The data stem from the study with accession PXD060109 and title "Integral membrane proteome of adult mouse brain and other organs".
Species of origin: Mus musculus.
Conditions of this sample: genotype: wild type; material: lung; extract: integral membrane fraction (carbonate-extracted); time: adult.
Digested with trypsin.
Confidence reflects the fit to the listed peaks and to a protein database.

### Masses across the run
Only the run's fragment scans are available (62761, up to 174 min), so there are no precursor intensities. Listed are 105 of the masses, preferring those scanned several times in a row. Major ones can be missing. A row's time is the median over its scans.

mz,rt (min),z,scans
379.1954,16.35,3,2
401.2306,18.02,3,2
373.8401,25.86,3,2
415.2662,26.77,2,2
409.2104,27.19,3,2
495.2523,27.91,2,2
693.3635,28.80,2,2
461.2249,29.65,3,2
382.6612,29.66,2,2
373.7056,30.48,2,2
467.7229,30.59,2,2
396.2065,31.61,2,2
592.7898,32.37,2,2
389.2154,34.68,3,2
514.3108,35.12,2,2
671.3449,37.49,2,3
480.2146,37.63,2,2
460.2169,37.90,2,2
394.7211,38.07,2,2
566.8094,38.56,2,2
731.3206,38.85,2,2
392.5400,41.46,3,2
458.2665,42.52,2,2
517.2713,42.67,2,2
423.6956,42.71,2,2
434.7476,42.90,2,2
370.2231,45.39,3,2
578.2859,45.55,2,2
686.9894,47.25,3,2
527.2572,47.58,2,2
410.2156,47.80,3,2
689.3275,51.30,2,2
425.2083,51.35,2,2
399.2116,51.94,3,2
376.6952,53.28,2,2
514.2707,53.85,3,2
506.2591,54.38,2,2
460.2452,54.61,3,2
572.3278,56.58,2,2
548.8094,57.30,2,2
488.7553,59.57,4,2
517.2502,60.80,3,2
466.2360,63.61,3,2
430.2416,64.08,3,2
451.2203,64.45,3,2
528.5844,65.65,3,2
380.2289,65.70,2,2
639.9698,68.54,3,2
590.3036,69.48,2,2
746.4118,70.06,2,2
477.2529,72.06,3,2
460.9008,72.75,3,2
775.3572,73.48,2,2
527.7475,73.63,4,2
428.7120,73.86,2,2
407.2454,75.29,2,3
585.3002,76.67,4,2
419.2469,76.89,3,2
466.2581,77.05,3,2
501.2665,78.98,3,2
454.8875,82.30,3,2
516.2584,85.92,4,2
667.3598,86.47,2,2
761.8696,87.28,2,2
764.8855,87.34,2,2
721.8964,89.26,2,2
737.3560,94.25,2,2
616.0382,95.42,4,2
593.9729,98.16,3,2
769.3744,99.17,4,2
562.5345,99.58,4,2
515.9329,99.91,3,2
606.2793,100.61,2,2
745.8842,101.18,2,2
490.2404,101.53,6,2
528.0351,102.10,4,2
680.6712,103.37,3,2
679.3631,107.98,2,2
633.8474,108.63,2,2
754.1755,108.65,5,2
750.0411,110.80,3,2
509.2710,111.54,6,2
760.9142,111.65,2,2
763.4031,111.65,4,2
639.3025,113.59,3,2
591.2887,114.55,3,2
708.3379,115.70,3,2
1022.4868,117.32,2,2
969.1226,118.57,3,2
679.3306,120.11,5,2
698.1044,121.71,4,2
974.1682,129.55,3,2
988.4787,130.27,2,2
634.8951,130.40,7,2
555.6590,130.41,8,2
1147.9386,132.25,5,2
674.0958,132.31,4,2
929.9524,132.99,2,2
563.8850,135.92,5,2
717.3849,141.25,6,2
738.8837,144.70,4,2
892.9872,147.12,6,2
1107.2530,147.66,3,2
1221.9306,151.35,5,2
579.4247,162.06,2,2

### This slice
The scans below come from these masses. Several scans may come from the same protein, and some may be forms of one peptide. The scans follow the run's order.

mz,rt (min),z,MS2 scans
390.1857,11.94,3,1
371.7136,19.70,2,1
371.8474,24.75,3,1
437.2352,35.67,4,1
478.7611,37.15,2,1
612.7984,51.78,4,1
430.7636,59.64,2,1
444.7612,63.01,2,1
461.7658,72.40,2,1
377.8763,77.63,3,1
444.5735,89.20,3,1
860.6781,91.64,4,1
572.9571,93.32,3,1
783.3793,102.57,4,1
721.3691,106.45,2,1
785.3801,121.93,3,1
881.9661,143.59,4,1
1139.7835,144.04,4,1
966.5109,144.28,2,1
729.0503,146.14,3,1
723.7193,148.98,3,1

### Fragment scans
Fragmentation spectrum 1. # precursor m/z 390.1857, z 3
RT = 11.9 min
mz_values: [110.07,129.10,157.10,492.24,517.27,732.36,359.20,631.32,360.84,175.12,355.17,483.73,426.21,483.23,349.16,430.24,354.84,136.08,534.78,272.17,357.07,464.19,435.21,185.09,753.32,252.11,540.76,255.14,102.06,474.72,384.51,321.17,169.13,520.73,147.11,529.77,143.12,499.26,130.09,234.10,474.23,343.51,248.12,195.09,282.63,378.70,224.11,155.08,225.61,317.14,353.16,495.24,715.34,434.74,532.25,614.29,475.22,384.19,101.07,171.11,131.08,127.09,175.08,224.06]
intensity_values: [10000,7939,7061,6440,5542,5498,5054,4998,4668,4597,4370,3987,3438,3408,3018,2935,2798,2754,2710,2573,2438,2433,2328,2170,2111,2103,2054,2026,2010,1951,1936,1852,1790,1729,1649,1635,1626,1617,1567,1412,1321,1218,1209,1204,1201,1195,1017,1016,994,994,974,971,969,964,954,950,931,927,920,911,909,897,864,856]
Fragment annotation:
imm. H	110.07
PG-CO internal	127.09
PG internal	155.08
a2	157.10
y1	175.12
b2	185.09
GH internal	195.09
GGH internal	252.11
y2-NH3	255.14
y2	272.17
b7-H2O²⁺	317.14
PGGH internal	349.16
HTN internal	353.16
y3	359.20
y11³⁺	360.84
y8-H2O²⁺	426.21
y4	430.24
y8²⁺	435.21
y10-H2O²⁺	483.23
y10-NH3²⁺	483.73
y10²⁺	492.24
y5-H2O	499.26
y5	517.27
y11-NH3²⁺	532.25
y11²⁺	540.76
y6-NH3	614.29
y6	631.32
y7-NH3	715.34
y7	732.36
Proposed sequence: SPGGHTNSASPR selected as M+1 (0.90)

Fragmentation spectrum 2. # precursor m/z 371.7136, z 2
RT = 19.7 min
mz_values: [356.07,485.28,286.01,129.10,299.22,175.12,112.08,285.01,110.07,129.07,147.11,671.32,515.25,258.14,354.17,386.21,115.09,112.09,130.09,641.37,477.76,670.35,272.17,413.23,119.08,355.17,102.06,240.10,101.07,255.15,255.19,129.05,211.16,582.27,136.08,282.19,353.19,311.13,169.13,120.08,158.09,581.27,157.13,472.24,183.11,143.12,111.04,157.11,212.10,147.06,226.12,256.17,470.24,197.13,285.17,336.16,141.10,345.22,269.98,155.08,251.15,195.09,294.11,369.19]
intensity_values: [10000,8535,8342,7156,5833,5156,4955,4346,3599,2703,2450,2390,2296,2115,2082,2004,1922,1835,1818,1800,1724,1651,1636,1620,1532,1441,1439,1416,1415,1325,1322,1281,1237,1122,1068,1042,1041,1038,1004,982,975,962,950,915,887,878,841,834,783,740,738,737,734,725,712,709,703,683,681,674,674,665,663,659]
Fragment annotation:
imm. Q	101.07
imm. R-NH3	112.09
y1-H2O	157.11
y1-NH3	158.09
y1	175.12
b3-H2O	212.10
y2-NH3	255.15
y2	272.17
y6	641.37
Proposed sequence: TGALQPR (0.45)

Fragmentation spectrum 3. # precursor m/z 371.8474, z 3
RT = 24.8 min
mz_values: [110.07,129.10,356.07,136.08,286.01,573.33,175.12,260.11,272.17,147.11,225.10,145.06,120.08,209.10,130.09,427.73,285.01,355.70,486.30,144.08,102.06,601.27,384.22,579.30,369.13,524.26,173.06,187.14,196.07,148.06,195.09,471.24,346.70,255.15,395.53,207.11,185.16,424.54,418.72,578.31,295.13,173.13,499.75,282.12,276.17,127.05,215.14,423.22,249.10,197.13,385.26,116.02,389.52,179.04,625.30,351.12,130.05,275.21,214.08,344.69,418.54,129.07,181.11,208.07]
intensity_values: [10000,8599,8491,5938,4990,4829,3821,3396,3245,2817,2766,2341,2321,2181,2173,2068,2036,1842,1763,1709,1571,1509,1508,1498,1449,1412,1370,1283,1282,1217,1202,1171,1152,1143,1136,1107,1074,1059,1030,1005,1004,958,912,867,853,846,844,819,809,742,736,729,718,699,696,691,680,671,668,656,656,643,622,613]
Fragment annotation:
imm. H	110.07
a2	145.06
b2	173.06
y1	175.12
y2-NH3	255.15
y2	272.17
SGH internal	282.12
y6-H2O²⁺	346.70
y6²⁺	355.70
y3	385.26
y8-H2O²⁺	418.72
y8²⁺	427.73
y9²⁺	471.24
y4	486.30
y10²⁺	499.75
y5	573.33
Proposed sequence: DGSSGHSTLPR (0.99)

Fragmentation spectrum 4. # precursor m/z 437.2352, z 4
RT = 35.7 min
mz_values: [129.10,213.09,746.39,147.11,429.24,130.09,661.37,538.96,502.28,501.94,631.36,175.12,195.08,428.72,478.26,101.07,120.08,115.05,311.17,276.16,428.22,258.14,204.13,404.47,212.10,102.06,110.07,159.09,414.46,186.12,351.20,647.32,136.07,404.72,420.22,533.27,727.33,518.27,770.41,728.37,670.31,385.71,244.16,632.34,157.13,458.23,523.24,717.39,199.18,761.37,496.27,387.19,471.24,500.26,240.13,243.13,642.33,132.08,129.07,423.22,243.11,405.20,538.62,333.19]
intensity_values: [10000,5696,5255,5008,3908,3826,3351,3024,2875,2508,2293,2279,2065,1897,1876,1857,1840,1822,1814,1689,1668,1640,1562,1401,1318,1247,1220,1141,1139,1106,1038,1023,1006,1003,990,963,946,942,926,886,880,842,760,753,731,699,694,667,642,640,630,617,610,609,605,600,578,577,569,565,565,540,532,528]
Fragment annotation:
imm. Q	101.07
imm. H	110.07
b2	115.05
y1-H2O	129.10
y1-NH3	130.09
y1	147.11
imm. W	159.09
b3	243.11
y2	333.19
PGPV internal	351.20
y7²⁺	385.71
y3	420.22
y13³⁺	478.26
y14³⁺	501.94
y14³⁺ 13C	502.28
y7	770.41
Proposed sequence: GGQAGSHRPKPGPVSWK (0.90)

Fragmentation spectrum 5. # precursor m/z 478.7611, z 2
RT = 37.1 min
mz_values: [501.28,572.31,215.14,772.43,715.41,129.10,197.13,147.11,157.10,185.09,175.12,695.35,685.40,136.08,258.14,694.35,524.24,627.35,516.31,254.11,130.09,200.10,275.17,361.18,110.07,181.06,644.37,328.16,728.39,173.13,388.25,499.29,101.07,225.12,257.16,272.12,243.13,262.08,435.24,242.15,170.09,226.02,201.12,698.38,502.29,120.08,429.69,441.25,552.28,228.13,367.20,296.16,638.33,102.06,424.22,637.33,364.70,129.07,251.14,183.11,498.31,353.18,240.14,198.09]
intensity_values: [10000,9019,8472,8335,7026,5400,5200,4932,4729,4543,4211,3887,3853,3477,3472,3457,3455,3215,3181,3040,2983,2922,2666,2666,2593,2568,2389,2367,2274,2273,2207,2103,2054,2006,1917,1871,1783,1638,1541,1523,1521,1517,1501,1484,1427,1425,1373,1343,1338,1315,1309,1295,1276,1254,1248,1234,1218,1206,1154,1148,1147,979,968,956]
Fragment annotation:
imm. Q	101.07
a2	157.10
y1	175.12
b2	185.09
y4²⁺	251.14
b3-H2O	254.11
b3	272.12
b4-H2O	367.20
y8²⁺	435.24
y4	501.28
y5	572.31
y6	685.40
y7	772.43
Proposed sequence: SPSLAPTQR (0.99)

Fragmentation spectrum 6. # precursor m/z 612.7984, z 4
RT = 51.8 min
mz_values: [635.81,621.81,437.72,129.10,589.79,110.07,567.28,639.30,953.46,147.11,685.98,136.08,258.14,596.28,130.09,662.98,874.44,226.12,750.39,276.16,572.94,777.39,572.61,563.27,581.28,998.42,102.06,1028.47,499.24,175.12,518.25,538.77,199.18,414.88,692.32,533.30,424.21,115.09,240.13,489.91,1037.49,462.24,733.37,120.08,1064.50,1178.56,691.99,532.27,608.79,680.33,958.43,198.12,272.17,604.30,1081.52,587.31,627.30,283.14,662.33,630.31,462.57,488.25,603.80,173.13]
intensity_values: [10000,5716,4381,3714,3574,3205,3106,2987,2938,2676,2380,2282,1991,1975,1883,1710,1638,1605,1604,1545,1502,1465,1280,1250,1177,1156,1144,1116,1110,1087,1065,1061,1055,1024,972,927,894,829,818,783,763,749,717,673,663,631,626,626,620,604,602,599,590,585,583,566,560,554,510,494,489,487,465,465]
Fragment annotation:
imm. E	102.06
imm. H	110.07
y1-H2O	129.10
y1-NH3	130.09
imm. Y	136.08
y1	147.11
PQ-CO internal	198.12
PQ internal	226.12
y2-H2O	258.14
y2	276.16
PQG internal	283.14
b11³⁺	424.21
b13³⁺	499.24
b14³⁺	518.25
y5	533.30
b9²⁺	538.77
b10²⁺	567.28
b15³⁺	572.61
b15³⁺ 13C	572.94
y11-NH3²⁺	581.28
y11²⁺	589.79
b16³⁺	596.28
b11-NH3²⁺	627.30
b11²⁺	635.81
b17³⁺	639.30
y6	662.33
b18³⁺	662.98
b19³⁺	691.99
b19³⁺ 13C	692.32
y7	733.37
y9	953.46
b17²⁺	958.43
b19-H2O²⁺	1028.47
b19²⁺	1037.49
y10-NH3	1064.50
y10	1081.52
y11	1178.56
Proposed sequence: RRPPYGGYEGHPQGYAEASVEK (0.99)

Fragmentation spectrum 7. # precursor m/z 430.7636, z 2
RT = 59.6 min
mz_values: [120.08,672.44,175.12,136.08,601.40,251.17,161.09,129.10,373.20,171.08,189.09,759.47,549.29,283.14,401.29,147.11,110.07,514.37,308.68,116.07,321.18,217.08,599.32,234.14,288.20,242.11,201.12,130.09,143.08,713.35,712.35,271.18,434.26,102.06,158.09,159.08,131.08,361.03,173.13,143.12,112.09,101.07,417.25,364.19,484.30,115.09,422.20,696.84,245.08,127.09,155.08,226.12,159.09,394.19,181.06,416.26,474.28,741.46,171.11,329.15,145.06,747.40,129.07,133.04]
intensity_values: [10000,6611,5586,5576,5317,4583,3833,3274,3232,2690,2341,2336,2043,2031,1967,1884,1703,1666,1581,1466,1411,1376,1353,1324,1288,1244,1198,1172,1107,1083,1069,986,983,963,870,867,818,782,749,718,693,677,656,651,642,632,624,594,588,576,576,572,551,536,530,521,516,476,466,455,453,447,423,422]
Fragment annotation:
imm. R-NH3	112.09
y1-NH3	158.09
a2	161.09
b2-H2O	171.08
y1	175.12
b2	189.09
b3-H2O	242.11
y2-NH3	271.18
y2	288.20
b4-H2O	329.15
y3	401.29
y4	514.37
y5	601.40
y6	672.44
y7-H2O	741.46
y7	759.47
Proposed sequence: TSASIILR (0.99)

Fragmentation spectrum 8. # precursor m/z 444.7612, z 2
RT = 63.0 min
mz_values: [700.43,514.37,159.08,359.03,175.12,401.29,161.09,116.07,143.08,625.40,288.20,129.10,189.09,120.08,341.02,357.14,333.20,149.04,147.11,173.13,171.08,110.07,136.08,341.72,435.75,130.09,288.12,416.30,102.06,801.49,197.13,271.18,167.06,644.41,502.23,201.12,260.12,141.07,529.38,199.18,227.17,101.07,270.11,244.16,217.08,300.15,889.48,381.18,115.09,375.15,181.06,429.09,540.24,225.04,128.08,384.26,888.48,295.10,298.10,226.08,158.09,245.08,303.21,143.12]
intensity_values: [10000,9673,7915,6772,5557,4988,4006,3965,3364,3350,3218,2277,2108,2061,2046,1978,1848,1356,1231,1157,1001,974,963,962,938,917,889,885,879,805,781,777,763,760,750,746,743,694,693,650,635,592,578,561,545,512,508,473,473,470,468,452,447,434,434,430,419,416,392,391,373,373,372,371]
Compared with scan 7, this peptide measures about 28.00 Da heavier. The peaks in common include scan 7's b2, y1, y2, y3 and y4. Moved by the same mass: scan 7's y6 to 700.43.
Fragment annotation:
SA-H2O internal	141.07
y1-NH3	158.09
SA internal	159.08
a2	161.09
b2-H2O	171.08
y1	175.12
b2	189.09
II-CO internal	199.18
II internal	227.17
b3	260.12
y2-NH3	271.18
y2	288.20
AS[Formyl]I internal	300.15
y6-H2O²⁺	341.72
b4-H2O	357.14
b4	375.15
y3-NH3	384.26
y3	401.29
prec-H2O²⁺	435.75
y4	514.37
y6	700.43
Proposed sequence: TSAS[Formyl]IILR (0.65); alternatively [Formyl]-TSASIILR (0.05)
These differ only in where the modification sits.

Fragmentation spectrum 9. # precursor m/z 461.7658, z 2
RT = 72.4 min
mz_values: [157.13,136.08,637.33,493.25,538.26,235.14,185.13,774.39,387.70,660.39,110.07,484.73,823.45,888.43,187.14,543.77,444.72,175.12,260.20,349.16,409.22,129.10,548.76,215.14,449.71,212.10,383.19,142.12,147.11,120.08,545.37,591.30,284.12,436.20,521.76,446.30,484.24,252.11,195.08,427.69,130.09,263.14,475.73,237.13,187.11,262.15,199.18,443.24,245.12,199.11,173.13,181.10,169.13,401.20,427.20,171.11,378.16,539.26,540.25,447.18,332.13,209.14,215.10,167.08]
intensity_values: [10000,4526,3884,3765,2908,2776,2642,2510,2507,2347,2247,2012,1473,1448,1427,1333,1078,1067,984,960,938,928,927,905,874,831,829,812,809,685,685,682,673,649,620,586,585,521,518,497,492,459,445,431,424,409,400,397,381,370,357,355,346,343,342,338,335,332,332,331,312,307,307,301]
Fragment annotation:
y1-H2O	129.10
y1-NH3	130.09
imm. Y	136.08
y1	147.11
y4-NH3²⁺	215.14
a2	235.14
b2-H2O	245.12
y2	260.20
b2	263.14
b3	378.16
DVSV internal	401.20
y4	446.30
y5	545.37
y6	660.39
y7	823.45
Proposed sequence: VYDVSVLK (0.99)

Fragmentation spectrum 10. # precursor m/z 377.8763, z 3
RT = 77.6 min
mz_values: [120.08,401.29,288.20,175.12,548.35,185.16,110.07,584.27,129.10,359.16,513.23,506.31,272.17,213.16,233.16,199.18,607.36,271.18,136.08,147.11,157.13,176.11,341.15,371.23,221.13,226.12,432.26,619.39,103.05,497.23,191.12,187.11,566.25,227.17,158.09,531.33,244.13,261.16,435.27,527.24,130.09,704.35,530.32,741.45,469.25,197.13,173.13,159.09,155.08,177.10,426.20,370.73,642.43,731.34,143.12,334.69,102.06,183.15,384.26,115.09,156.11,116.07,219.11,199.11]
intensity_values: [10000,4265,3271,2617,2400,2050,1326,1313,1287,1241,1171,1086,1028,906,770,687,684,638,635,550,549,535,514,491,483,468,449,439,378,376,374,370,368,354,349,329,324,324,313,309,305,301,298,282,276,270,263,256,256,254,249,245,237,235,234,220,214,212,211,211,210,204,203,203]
Fragment annotation:
imm. F	120.08
PG internal	155.08
y1-NH3	158.09
y1	175.12
AF-CO internal	191.12
LI-CO internal	199.18
AF internal	219.11
b2-H2O	226.12
LI internal	227.17
FL-CO internal	233.16
b2	244.13
FL internal	261.16
y2-NH3	271.18
y2	288.20
b3-H2O	341.15
b3	359.16
y3-NH3	384.26
y3	401.29
b5	513.23
y4-NH3	531.33
y4	548.35
b6-H2O	566.25
b6	584.27
y5	619.39
b7	731.34
Proposed sequence: DKDPGAFLIR (0.98)

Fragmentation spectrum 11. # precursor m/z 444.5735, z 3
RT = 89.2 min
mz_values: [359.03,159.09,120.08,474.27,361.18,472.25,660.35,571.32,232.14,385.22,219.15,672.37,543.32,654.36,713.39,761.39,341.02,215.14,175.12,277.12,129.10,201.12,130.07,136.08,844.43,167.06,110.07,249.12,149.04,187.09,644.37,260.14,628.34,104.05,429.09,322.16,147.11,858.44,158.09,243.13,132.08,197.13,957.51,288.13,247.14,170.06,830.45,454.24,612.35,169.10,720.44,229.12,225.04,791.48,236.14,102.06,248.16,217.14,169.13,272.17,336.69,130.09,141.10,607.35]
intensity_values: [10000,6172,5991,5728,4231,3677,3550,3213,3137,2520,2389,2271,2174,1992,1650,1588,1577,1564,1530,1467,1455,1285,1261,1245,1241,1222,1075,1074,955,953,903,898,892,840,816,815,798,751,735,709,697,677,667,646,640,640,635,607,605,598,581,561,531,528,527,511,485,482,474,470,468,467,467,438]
Fragment annotation:
imm. E	102.06
y1-NH3	158.09
imm. W	159.09
y1	175.12
VT internal	201.12
LE-CO internal	215.14
LD internal	229.12
y2	232.14
LE internal	243.13
TW-CO internal	260.14
TW internal	288.13
y5-NH3²⁺	322.16
b6²⁺	336.69
y3	361.18
b3	385.22
b4-H2O	454.24
b4	472.25
y4	474.27
a5	543.32
b5	571.32
a6	644.37
b6-H2O	654.36
y5	660.35
b6	672.37
y6	761.39
Proposed sequence: RLDSVTWLEGR (0.99)

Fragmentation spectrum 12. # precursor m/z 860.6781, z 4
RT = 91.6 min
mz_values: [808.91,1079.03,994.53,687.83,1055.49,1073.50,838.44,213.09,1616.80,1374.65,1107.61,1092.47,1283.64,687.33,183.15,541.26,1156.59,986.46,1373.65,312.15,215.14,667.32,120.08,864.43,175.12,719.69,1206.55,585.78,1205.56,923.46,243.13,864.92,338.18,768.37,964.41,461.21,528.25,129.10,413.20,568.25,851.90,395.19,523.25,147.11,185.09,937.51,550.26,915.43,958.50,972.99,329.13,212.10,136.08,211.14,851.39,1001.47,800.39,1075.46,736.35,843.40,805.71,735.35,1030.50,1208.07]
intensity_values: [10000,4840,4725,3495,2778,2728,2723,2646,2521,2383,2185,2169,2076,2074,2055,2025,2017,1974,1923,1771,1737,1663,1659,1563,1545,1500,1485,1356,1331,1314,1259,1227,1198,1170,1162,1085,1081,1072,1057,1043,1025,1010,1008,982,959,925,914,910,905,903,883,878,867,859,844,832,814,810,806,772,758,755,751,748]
Fragment annotation:
imm. F	120.08
y1-H2O	129.10
y1	147.11
PL-CO internal	183.15
SP internal	185.09
PL internal	211.14
PD internal	213.09
PDV internal	312.15
HVT internal	338.18
PDVT internal	413.20
PPEH internal	461.21
b10-H2O²⁺	528.25
PDVTQ internal	541.26
b5	568.25
b11²⁺	585.78
b6	667.32
y19³⁺	719.69
b7	768.37
y7-H2O	800.39
y14²⁺	808.91
y15-NH3²⁺	864.43
b8	915.43
y16²⁺	923.46
y17²⁺	972.99
b9	986.46
y18²⁺	1030.50
b10-H2O	1055.49
b10	1073.50
y19²⁺	1079.03
y10	1156.59
b12	1283.64
y14	1616.80
Proposed sequence: STNQHVTFASPLPDVTQPPEHPLQENQSNVK (0.90)

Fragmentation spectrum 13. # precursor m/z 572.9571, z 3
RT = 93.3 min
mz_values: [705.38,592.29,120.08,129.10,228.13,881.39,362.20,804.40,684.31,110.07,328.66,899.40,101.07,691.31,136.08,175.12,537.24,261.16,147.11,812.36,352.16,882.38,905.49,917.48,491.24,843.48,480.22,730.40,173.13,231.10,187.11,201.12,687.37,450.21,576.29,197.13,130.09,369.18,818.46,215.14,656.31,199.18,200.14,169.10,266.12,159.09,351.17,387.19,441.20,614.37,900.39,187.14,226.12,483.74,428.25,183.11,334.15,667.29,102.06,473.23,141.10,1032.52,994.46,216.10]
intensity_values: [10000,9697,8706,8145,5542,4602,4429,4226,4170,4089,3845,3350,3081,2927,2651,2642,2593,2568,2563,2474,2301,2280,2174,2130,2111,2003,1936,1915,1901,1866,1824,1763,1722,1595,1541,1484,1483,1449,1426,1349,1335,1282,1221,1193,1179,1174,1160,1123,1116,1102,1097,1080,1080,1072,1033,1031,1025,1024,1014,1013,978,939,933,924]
Fragment annotation:
imm. Q	101.07
imm. E	102.06
imm. H	110.07
imm. F	120.08
y1-H2O	129.10
y1-NH3	130.09
y1	147.11
SL-CO internal	173.13
SL-H2O internal	183.11
a2	187.11
LT-CO internal	187.14
LT-H2O internal	197.13
SL internal	201.12
LT internal	215.14
QS internal	216.10
TE internal	231.10
y2	261.16
HQ internal	266.12
b3-H2O	334.15
b3	352.16
y3	362.20
b8-H2O²⁺	441.20
b8²⁺	450.21
y4-H2O	473.23
b4	480.22
y4	491.24
b5	537.24
y5	592.29
a6	656.31
b6	684.31
y6-H2O	687.37
y6	705.38
b7	812.36
y7	818.46
b8-H2O	881.39
b8-NH3	882.38
b8	899.40
y8	905.49
b9-H2O	994.46
Proposed sequence: DVHQGFQSLLTETNK (0.99)

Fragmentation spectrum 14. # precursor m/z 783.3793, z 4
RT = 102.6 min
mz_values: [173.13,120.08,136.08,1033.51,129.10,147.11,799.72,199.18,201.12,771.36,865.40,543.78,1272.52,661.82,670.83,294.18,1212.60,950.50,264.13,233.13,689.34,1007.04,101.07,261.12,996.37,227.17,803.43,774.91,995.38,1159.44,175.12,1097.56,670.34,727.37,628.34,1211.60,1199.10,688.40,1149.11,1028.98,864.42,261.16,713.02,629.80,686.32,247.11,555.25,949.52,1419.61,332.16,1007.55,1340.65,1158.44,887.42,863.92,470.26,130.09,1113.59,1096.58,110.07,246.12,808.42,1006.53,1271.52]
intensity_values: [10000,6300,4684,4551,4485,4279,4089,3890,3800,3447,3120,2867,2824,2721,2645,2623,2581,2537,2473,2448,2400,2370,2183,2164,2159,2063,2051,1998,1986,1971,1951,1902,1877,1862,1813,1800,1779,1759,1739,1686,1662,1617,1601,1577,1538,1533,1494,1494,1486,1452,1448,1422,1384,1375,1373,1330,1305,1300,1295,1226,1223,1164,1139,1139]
Fragment annotation:
imm. F	120.08
imm. Y	136.08
a2	173.13
y1	175.12
b2	201.12
PYA internal	332.16
y9²⁺	543.78
y11²⁺	629.80
y19³⁺	689.34
y20³⁺	713.02
y14²⁺	771.36
y22³⁺	799.72
y16²⁺	863.92
y16²⁺ 13C	864.42
y19²⁺	1033.51
y22²⁺	1199.10
Proposed sequence: SLSEGPYPYAPELGKPAN[Deamidated]GDFGYRPAGYR (0.85)

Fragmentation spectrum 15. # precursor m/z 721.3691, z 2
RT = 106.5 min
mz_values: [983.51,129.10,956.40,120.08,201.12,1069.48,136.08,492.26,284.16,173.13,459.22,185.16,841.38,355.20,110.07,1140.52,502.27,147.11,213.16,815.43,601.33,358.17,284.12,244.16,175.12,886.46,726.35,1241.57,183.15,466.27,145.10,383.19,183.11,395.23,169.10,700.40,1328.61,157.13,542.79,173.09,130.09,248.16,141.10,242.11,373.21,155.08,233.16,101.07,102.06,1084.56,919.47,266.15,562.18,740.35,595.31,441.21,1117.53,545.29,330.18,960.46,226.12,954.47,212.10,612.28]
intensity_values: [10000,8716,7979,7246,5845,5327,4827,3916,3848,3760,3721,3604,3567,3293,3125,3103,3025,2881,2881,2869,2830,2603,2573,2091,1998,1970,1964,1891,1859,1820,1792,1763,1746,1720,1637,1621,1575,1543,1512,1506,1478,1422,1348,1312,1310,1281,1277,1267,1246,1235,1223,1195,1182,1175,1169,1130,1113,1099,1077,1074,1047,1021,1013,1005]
Fragment annotation:
imm. Q	101.07
imm. F	120.08
y1-H2O	129.10
y1-NH3	130.09
y1	147.11
y2	244.16
PAD internal	284.12
a3	330.18
b3	358.17
PADV internal	383.19
b4-H2O	441.21
b4	459.22
y10²⁺	492.26
y5	502.27
y11²⁺	542.79
y6	601.33
y7	700.40
y8	815.43
y9	886.46
y10	983.51
y11	1084.56
Proposed sequence: [Gln->pyro-Glu]-QFVTPADVVSGNPK (0.99)
Further peaks fit a co-eluting peptide: ISTAIDDMEAFTK [z=2] - b2 201.12, y2 248.16, b4 373.21, y3 395.23, y5 595.31, y6 726.35, y7 841.38, y8 956.40, y9 1069.48, y10 1140.52, y11 1241.57, y12 1328.61

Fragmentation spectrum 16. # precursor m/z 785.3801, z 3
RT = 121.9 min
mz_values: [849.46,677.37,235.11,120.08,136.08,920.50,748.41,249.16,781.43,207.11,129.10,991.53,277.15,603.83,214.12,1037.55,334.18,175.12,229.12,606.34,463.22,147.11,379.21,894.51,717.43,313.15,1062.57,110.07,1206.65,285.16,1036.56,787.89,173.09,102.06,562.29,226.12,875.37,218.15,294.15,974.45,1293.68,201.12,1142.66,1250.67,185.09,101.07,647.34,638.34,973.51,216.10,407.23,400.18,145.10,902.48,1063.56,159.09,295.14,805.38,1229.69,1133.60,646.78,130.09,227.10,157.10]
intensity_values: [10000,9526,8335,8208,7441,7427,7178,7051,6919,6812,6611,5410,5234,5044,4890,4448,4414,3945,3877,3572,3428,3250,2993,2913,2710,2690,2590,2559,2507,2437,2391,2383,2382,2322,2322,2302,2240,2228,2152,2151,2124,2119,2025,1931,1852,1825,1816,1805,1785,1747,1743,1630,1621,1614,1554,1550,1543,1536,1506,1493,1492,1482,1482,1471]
Fragment annotation:
imm. E	102.06
imm. F	120.08
AT-CO internal	145.10
AT internal	173.09
y1	175.12
VE-CO internal	201.12
a2	207.11
VN internal	214.12
VE internal	229.12
b2	235.11
NIG internal	285.16
b3	334.18
y3	379.21
b4	463.22
b5	562.29
y5	606.34
y6	677.37
y7	748.41
b7	805.38
y8	849.46
y9-H2O	902.48
y9	920.50
y10-H2O	973.51
y10	991.53
y11	1062.57
y12	1133.60
Proposed sequence: SFVEVNEEGTEAAAATAANIGFR (0.99)

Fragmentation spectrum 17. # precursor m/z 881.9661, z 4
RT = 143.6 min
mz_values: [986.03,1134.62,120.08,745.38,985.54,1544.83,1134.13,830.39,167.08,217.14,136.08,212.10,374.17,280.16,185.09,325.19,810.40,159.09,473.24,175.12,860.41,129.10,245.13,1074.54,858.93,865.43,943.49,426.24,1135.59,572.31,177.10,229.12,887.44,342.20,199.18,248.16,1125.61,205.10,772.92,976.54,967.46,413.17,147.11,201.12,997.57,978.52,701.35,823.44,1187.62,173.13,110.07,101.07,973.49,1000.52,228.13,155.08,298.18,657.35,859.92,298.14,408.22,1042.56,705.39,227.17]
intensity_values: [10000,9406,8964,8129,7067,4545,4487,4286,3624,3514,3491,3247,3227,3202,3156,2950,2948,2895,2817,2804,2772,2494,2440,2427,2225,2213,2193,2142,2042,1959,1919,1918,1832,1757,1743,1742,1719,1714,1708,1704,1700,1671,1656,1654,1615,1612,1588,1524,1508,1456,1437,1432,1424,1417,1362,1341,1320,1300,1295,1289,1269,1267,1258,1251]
Fragment annotation:
imm. F	120.08
y1-H2O	129.10
y1	147.11
PS-H2O internal	167.08
SI-CO internal	173.13
PS internal	185.09
SI internal	201.12
PN internal	212.10
a2	217.14
NL internal	228.13
EV internal	229.12
b2	245.13
y2	248.16
SIP-H2O internal	280.16
SIP internal	298.18
LPN internal	325.19
IEV internal	342.20
b3	374.17
PNLT internal	426.24
b4	473.24
b5	572.31
y17³⁺	657.35
b6	701.35
y6	745.38
y13²⁺	772.92
y14²⁺	823.44
b7	830.39
y7	860.41
b8	943.49
y8	973.49
y17²⁺	985.54
y17²⁺ 13C	986.03
y9	1074.54
y20-NH3²⁺	1125.61
y20²⁺	1134.13
y20²⁺ 13C	1134.62
y10	1187.62
y13	1544.83
Proposed sequence: MIEVVEEIDSIPSLPNLTPLFITIDPERDTK (0.99)

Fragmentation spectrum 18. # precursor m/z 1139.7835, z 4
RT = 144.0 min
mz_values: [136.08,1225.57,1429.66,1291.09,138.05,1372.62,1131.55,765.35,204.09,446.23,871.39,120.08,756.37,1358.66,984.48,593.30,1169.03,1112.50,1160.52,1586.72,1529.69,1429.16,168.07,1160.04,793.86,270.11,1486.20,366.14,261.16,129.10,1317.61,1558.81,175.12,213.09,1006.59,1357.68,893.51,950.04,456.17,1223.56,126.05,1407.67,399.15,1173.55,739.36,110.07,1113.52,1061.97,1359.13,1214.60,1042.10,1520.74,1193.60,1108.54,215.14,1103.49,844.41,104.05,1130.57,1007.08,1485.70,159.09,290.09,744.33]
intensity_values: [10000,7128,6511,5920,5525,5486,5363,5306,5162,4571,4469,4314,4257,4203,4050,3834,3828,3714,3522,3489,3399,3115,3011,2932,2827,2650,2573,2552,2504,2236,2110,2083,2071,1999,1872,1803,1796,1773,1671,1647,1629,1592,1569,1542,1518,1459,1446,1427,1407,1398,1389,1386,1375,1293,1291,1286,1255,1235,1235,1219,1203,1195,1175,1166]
Fragment annotation:
imm. M	104.05
imm. H	110.07
imm. F	120.08
y1-H2O	129.10
imm. Y	136.08
PD internal	213.09
TI internal	215.14
y2	261.16
GPD internal	270.11
PDGE internal	399.15
y4	446.23
y5	593.30
y6	756.37
y13²⁺	765.35
y14²⁺	793.86
y7	871.39
y8	984.48
b18²⁺	1061.97
b19-H2O²⁺	1103.49
b19²⁺	1112.50
y9	1131.55
b20-H2O²⁺	1160.04
b20-NH3²⁺	1160.52
b20²⁺	1169.03
b21²⁺	1225.57
b22²⁺	1291.09
y11	1317.61
b23²⁺	1372.62
b24²⁺	1429.16
b24²⁺ 13C	1429.66
b25²⁺	1485.70
b25²⁺ 13C	1486.20
y13	1529.69
y14	1586.72
Proposed sequence: VYYSPGPKDEDEDYIVDHTIIMYLIGPDGEFLDYFGQNK (0.90)

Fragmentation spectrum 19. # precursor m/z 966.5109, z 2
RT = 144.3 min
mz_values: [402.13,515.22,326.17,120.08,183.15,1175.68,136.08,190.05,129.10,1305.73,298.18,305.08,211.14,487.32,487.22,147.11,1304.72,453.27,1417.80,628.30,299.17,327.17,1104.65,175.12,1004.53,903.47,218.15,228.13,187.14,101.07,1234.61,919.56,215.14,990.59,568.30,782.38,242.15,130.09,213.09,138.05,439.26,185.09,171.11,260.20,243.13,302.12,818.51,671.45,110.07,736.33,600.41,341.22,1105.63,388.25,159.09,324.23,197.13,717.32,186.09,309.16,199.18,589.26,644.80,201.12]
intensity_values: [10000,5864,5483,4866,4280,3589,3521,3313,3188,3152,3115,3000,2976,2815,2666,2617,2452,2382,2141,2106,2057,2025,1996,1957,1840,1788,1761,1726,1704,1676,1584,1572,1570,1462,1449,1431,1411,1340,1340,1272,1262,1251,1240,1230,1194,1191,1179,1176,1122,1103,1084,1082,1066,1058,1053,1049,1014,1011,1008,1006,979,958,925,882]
Fragment annotation:
imm. F	120.08
y1-H2O	129.10
y1-NH3	130.09
y1	147.11
PL-CO internal	183.15
DP-CO internal	185.09
AN internal	186.09
b1	190.05
PL internal	211.14
DP internal	213.09
LE-CO internal	215.14
LN internal	228.13
LE internal	243.13
y2	260.20
ALN internal	299.17
b2	305.08
PLL internal	324.23
DPL internal	326.17
LNL internal	341.22
b3	402.13
DPLL internal	439.26
PLLE internal	453.27
a4	487.22
y4	487.32
b4	515.22
y5	600.41
b5	628.30
y6	671.45
y7	818.51
y8	919.56
y9	990.59
y10	1104.65
y11	1175.68
y12	1304.72
y12 13C	1305.73
y13	1417.80
Proposed sequence: [Acetyl]-M[Oxidation]DPLLEANATFALNLLK (0.99)

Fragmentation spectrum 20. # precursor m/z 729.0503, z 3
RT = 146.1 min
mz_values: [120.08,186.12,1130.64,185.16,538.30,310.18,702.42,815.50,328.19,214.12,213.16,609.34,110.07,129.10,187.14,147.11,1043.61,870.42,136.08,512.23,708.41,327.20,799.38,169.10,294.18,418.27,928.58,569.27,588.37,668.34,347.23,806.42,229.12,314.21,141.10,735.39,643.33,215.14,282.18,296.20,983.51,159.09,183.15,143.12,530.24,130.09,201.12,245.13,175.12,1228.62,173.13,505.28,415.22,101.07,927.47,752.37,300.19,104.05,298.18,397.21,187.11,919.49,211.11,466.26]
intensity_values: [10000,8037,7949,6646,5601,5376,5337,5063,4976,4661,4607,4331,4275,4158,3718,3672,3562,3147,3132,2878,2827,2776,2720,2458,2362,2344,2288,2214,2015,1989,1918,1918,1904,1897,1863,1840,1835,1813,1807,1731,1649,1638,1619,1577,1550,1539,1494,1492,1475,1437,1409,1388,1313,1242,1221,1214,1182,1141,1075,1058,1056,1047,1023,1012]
Fragment annotation:
imm. M	104.05
imm. F	120.08
y1-H2O	129.10
y1-NH3	130.09
y1	147.11
a2	186.12
y2-NH3	201.12
b2	214.12
ISV-H2O internal	282.18
ISV internal	300.19
b3-NH3	310.18
b3	327.20
y5-CH4SO	505.28
y5	569.27
y6	668.34
y7	799.38
y8-CH4SO	806.42
y8	870.42
y9	983.51
y12	1228.62
Proposed sequence: NVLFSPISVSSALAMVFM[Oxidation]GAK (0.90)

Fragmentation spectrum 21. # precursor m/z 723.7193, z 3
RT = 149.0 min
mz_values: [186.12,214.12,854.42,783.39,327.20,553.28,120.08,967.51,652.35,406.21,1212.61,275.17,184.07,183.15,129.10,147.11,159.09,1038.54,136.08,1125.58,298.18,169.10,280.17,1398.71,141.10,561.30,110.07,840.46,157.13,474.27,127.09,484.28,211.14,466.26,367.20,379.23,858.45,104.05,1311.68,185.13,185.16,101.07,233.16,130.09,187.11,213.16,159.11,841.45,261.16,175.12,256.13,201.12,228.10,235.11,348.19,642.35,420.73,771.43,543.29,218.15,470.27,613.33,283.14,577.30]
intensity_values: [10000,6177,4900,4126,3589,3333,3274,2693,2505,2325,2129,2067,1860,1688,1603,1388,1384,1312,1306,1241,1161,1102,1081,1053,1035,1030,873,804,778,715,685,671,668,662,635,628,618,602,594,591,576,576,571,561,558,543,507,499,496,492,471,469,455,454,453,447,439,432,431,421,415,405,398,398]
Compared with scan 20, this peptide measures about 15.99 Da lighter. Recurring here: that scan's b2, b3 and y1. Shifted by that mass: that scan's y5 to 553.28, y6 to 652.35, y7 to 783.39, y8 to 854.42, y9 to 967.51.
Fragment annotation:
imm. M	104.05
imm. F	120.08
y1-H2O	129.10
y1-NH3	130.09
y1	147.11
AL-CO internal	157.13
SV-CO internal	159.11
SV-H2O internal	169.10
PI-CO internal	183.15
AL internal	185.13
VL-CO internal	185.16
a2	186.12
SV internal	187.11
y2-NH3	201.12
PI internal	211.14
VL internal	213.16
b2	214.12
y2	218.15
LF-CO internal	233.16
FS internal	235.11
LF internal	261.16
y3	275.17
SPI-H2O internal	280.17
SPI internal	298.18
b3	327.20
LFS internal	348.19
y4	406.21
b4	474.27
PISVS internal	484.28
b5-H2O	543.29
y5	553.28
b5	561.30
y6	652.35
b7	771.43
y7	783.39
b8-H2O	840.46
b8-NH3	841.45
y8	854.42
y9	967.51
y10	1038.54
y11	1125.58
y12	1212.61
y13	1311.68
y14	1398.71
Proposed sequence: NVLFSPISVSSALAMVFMGAK (0.99)

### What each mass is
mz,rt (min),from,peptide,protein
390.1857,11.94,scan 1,SPGGHTNSASPR selected as M+1,Tns2
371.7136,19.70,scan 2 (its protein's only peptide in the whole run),TGALQPR (only a guess),"Kcnh2 (or a close relative), if the peptide is right (rests on one peptide)"
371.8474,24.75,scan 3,DGSSGHSTLPR,Tns2
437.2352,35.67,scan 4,GGQAGSHRPKPGPVSWK,Sco1
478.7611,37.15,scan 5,SPSLAPTQR,Tns2
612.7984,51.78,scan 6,RRPPYGGYEGHPQGYAEASVEK,Tns2
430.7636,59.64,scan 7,TSASIILR,Tcp1
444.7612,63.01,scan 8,TSAS[Formyl]IILR (uncertain),"Tcp1, if the peptide is right"
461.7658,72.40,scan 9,VYDVSVLK,Ly6g6f
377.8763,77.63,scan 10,DKDPGAFLIR,Tns2
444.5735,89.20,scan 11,RLDSVTWLEGR,Ly6g6f
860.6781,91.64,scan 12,STNQHVTFASPLPDVTQPPEHPLQENQSNVK,Tns2
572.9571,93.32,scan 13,DVHQGFQSLLTETNK,Serpinb6b
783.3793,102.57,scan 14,SLSEGPYPYAPELGKPAN[Deamidated]GDFGYRPAGYR,Tns2
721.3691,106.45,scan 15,[Gln->pyro-Glu]-QFVTPADVVSGNPK,Pls1 (or a close relative)
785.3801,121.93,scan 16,SFVEVNEEGTEAAAATAANIGFR,Serpinb6b
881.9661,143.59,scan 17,MIEVVEEIDSIPSLPNLTPLFITIDPERDTK,Sco1
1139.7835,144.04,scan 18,VYYSPGPKDEDEDYIVDHTIIMYLIGPDGEFLDYFGQNK,Sco1
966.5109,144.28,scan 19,[Acetyl]-M[Oxidation]DPLLEANATFALNLLK,Serpinb6b
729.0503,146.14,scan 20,NVLFSPISVSSALAMVFM[Oxidation]GAK,Serpinb6b
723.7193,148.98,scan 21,NVLFSPISVSSALAMVFMGAK,Serpinb6b

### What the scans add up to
- Scans 1, 3, 5, 6, 10, 12 and 14: 7 peptides of Tensin-2 (Tns2, Q8CGB6). These scans cover residues 619-640, 646-674, 881-891, 931-939, 991-1002, 1092-1122 and 1147-1156 of its 1400 residues.
- Scans 4, 17 and 18: 3 peptides of Protein SCO1 homolog, mitochondrial (Sco1, Q5SUC9). These scans cover residues 63-79, 163-193 and 226-264 of its 284 residues.
- Scans 9 and 11: 2 peptides of Ly6g6f protein (Ly6g6f, B2RXM6). These scans cover residues 121-128 and 154-164 of its 300 residues.
- Scans 13, 16, 19, 20 and 21: 4 peptides of NK13 (Serpinb6b, O08804). These scans cover residues 1-17, 26-46, 69-83 and 322-344 of its 377 residues.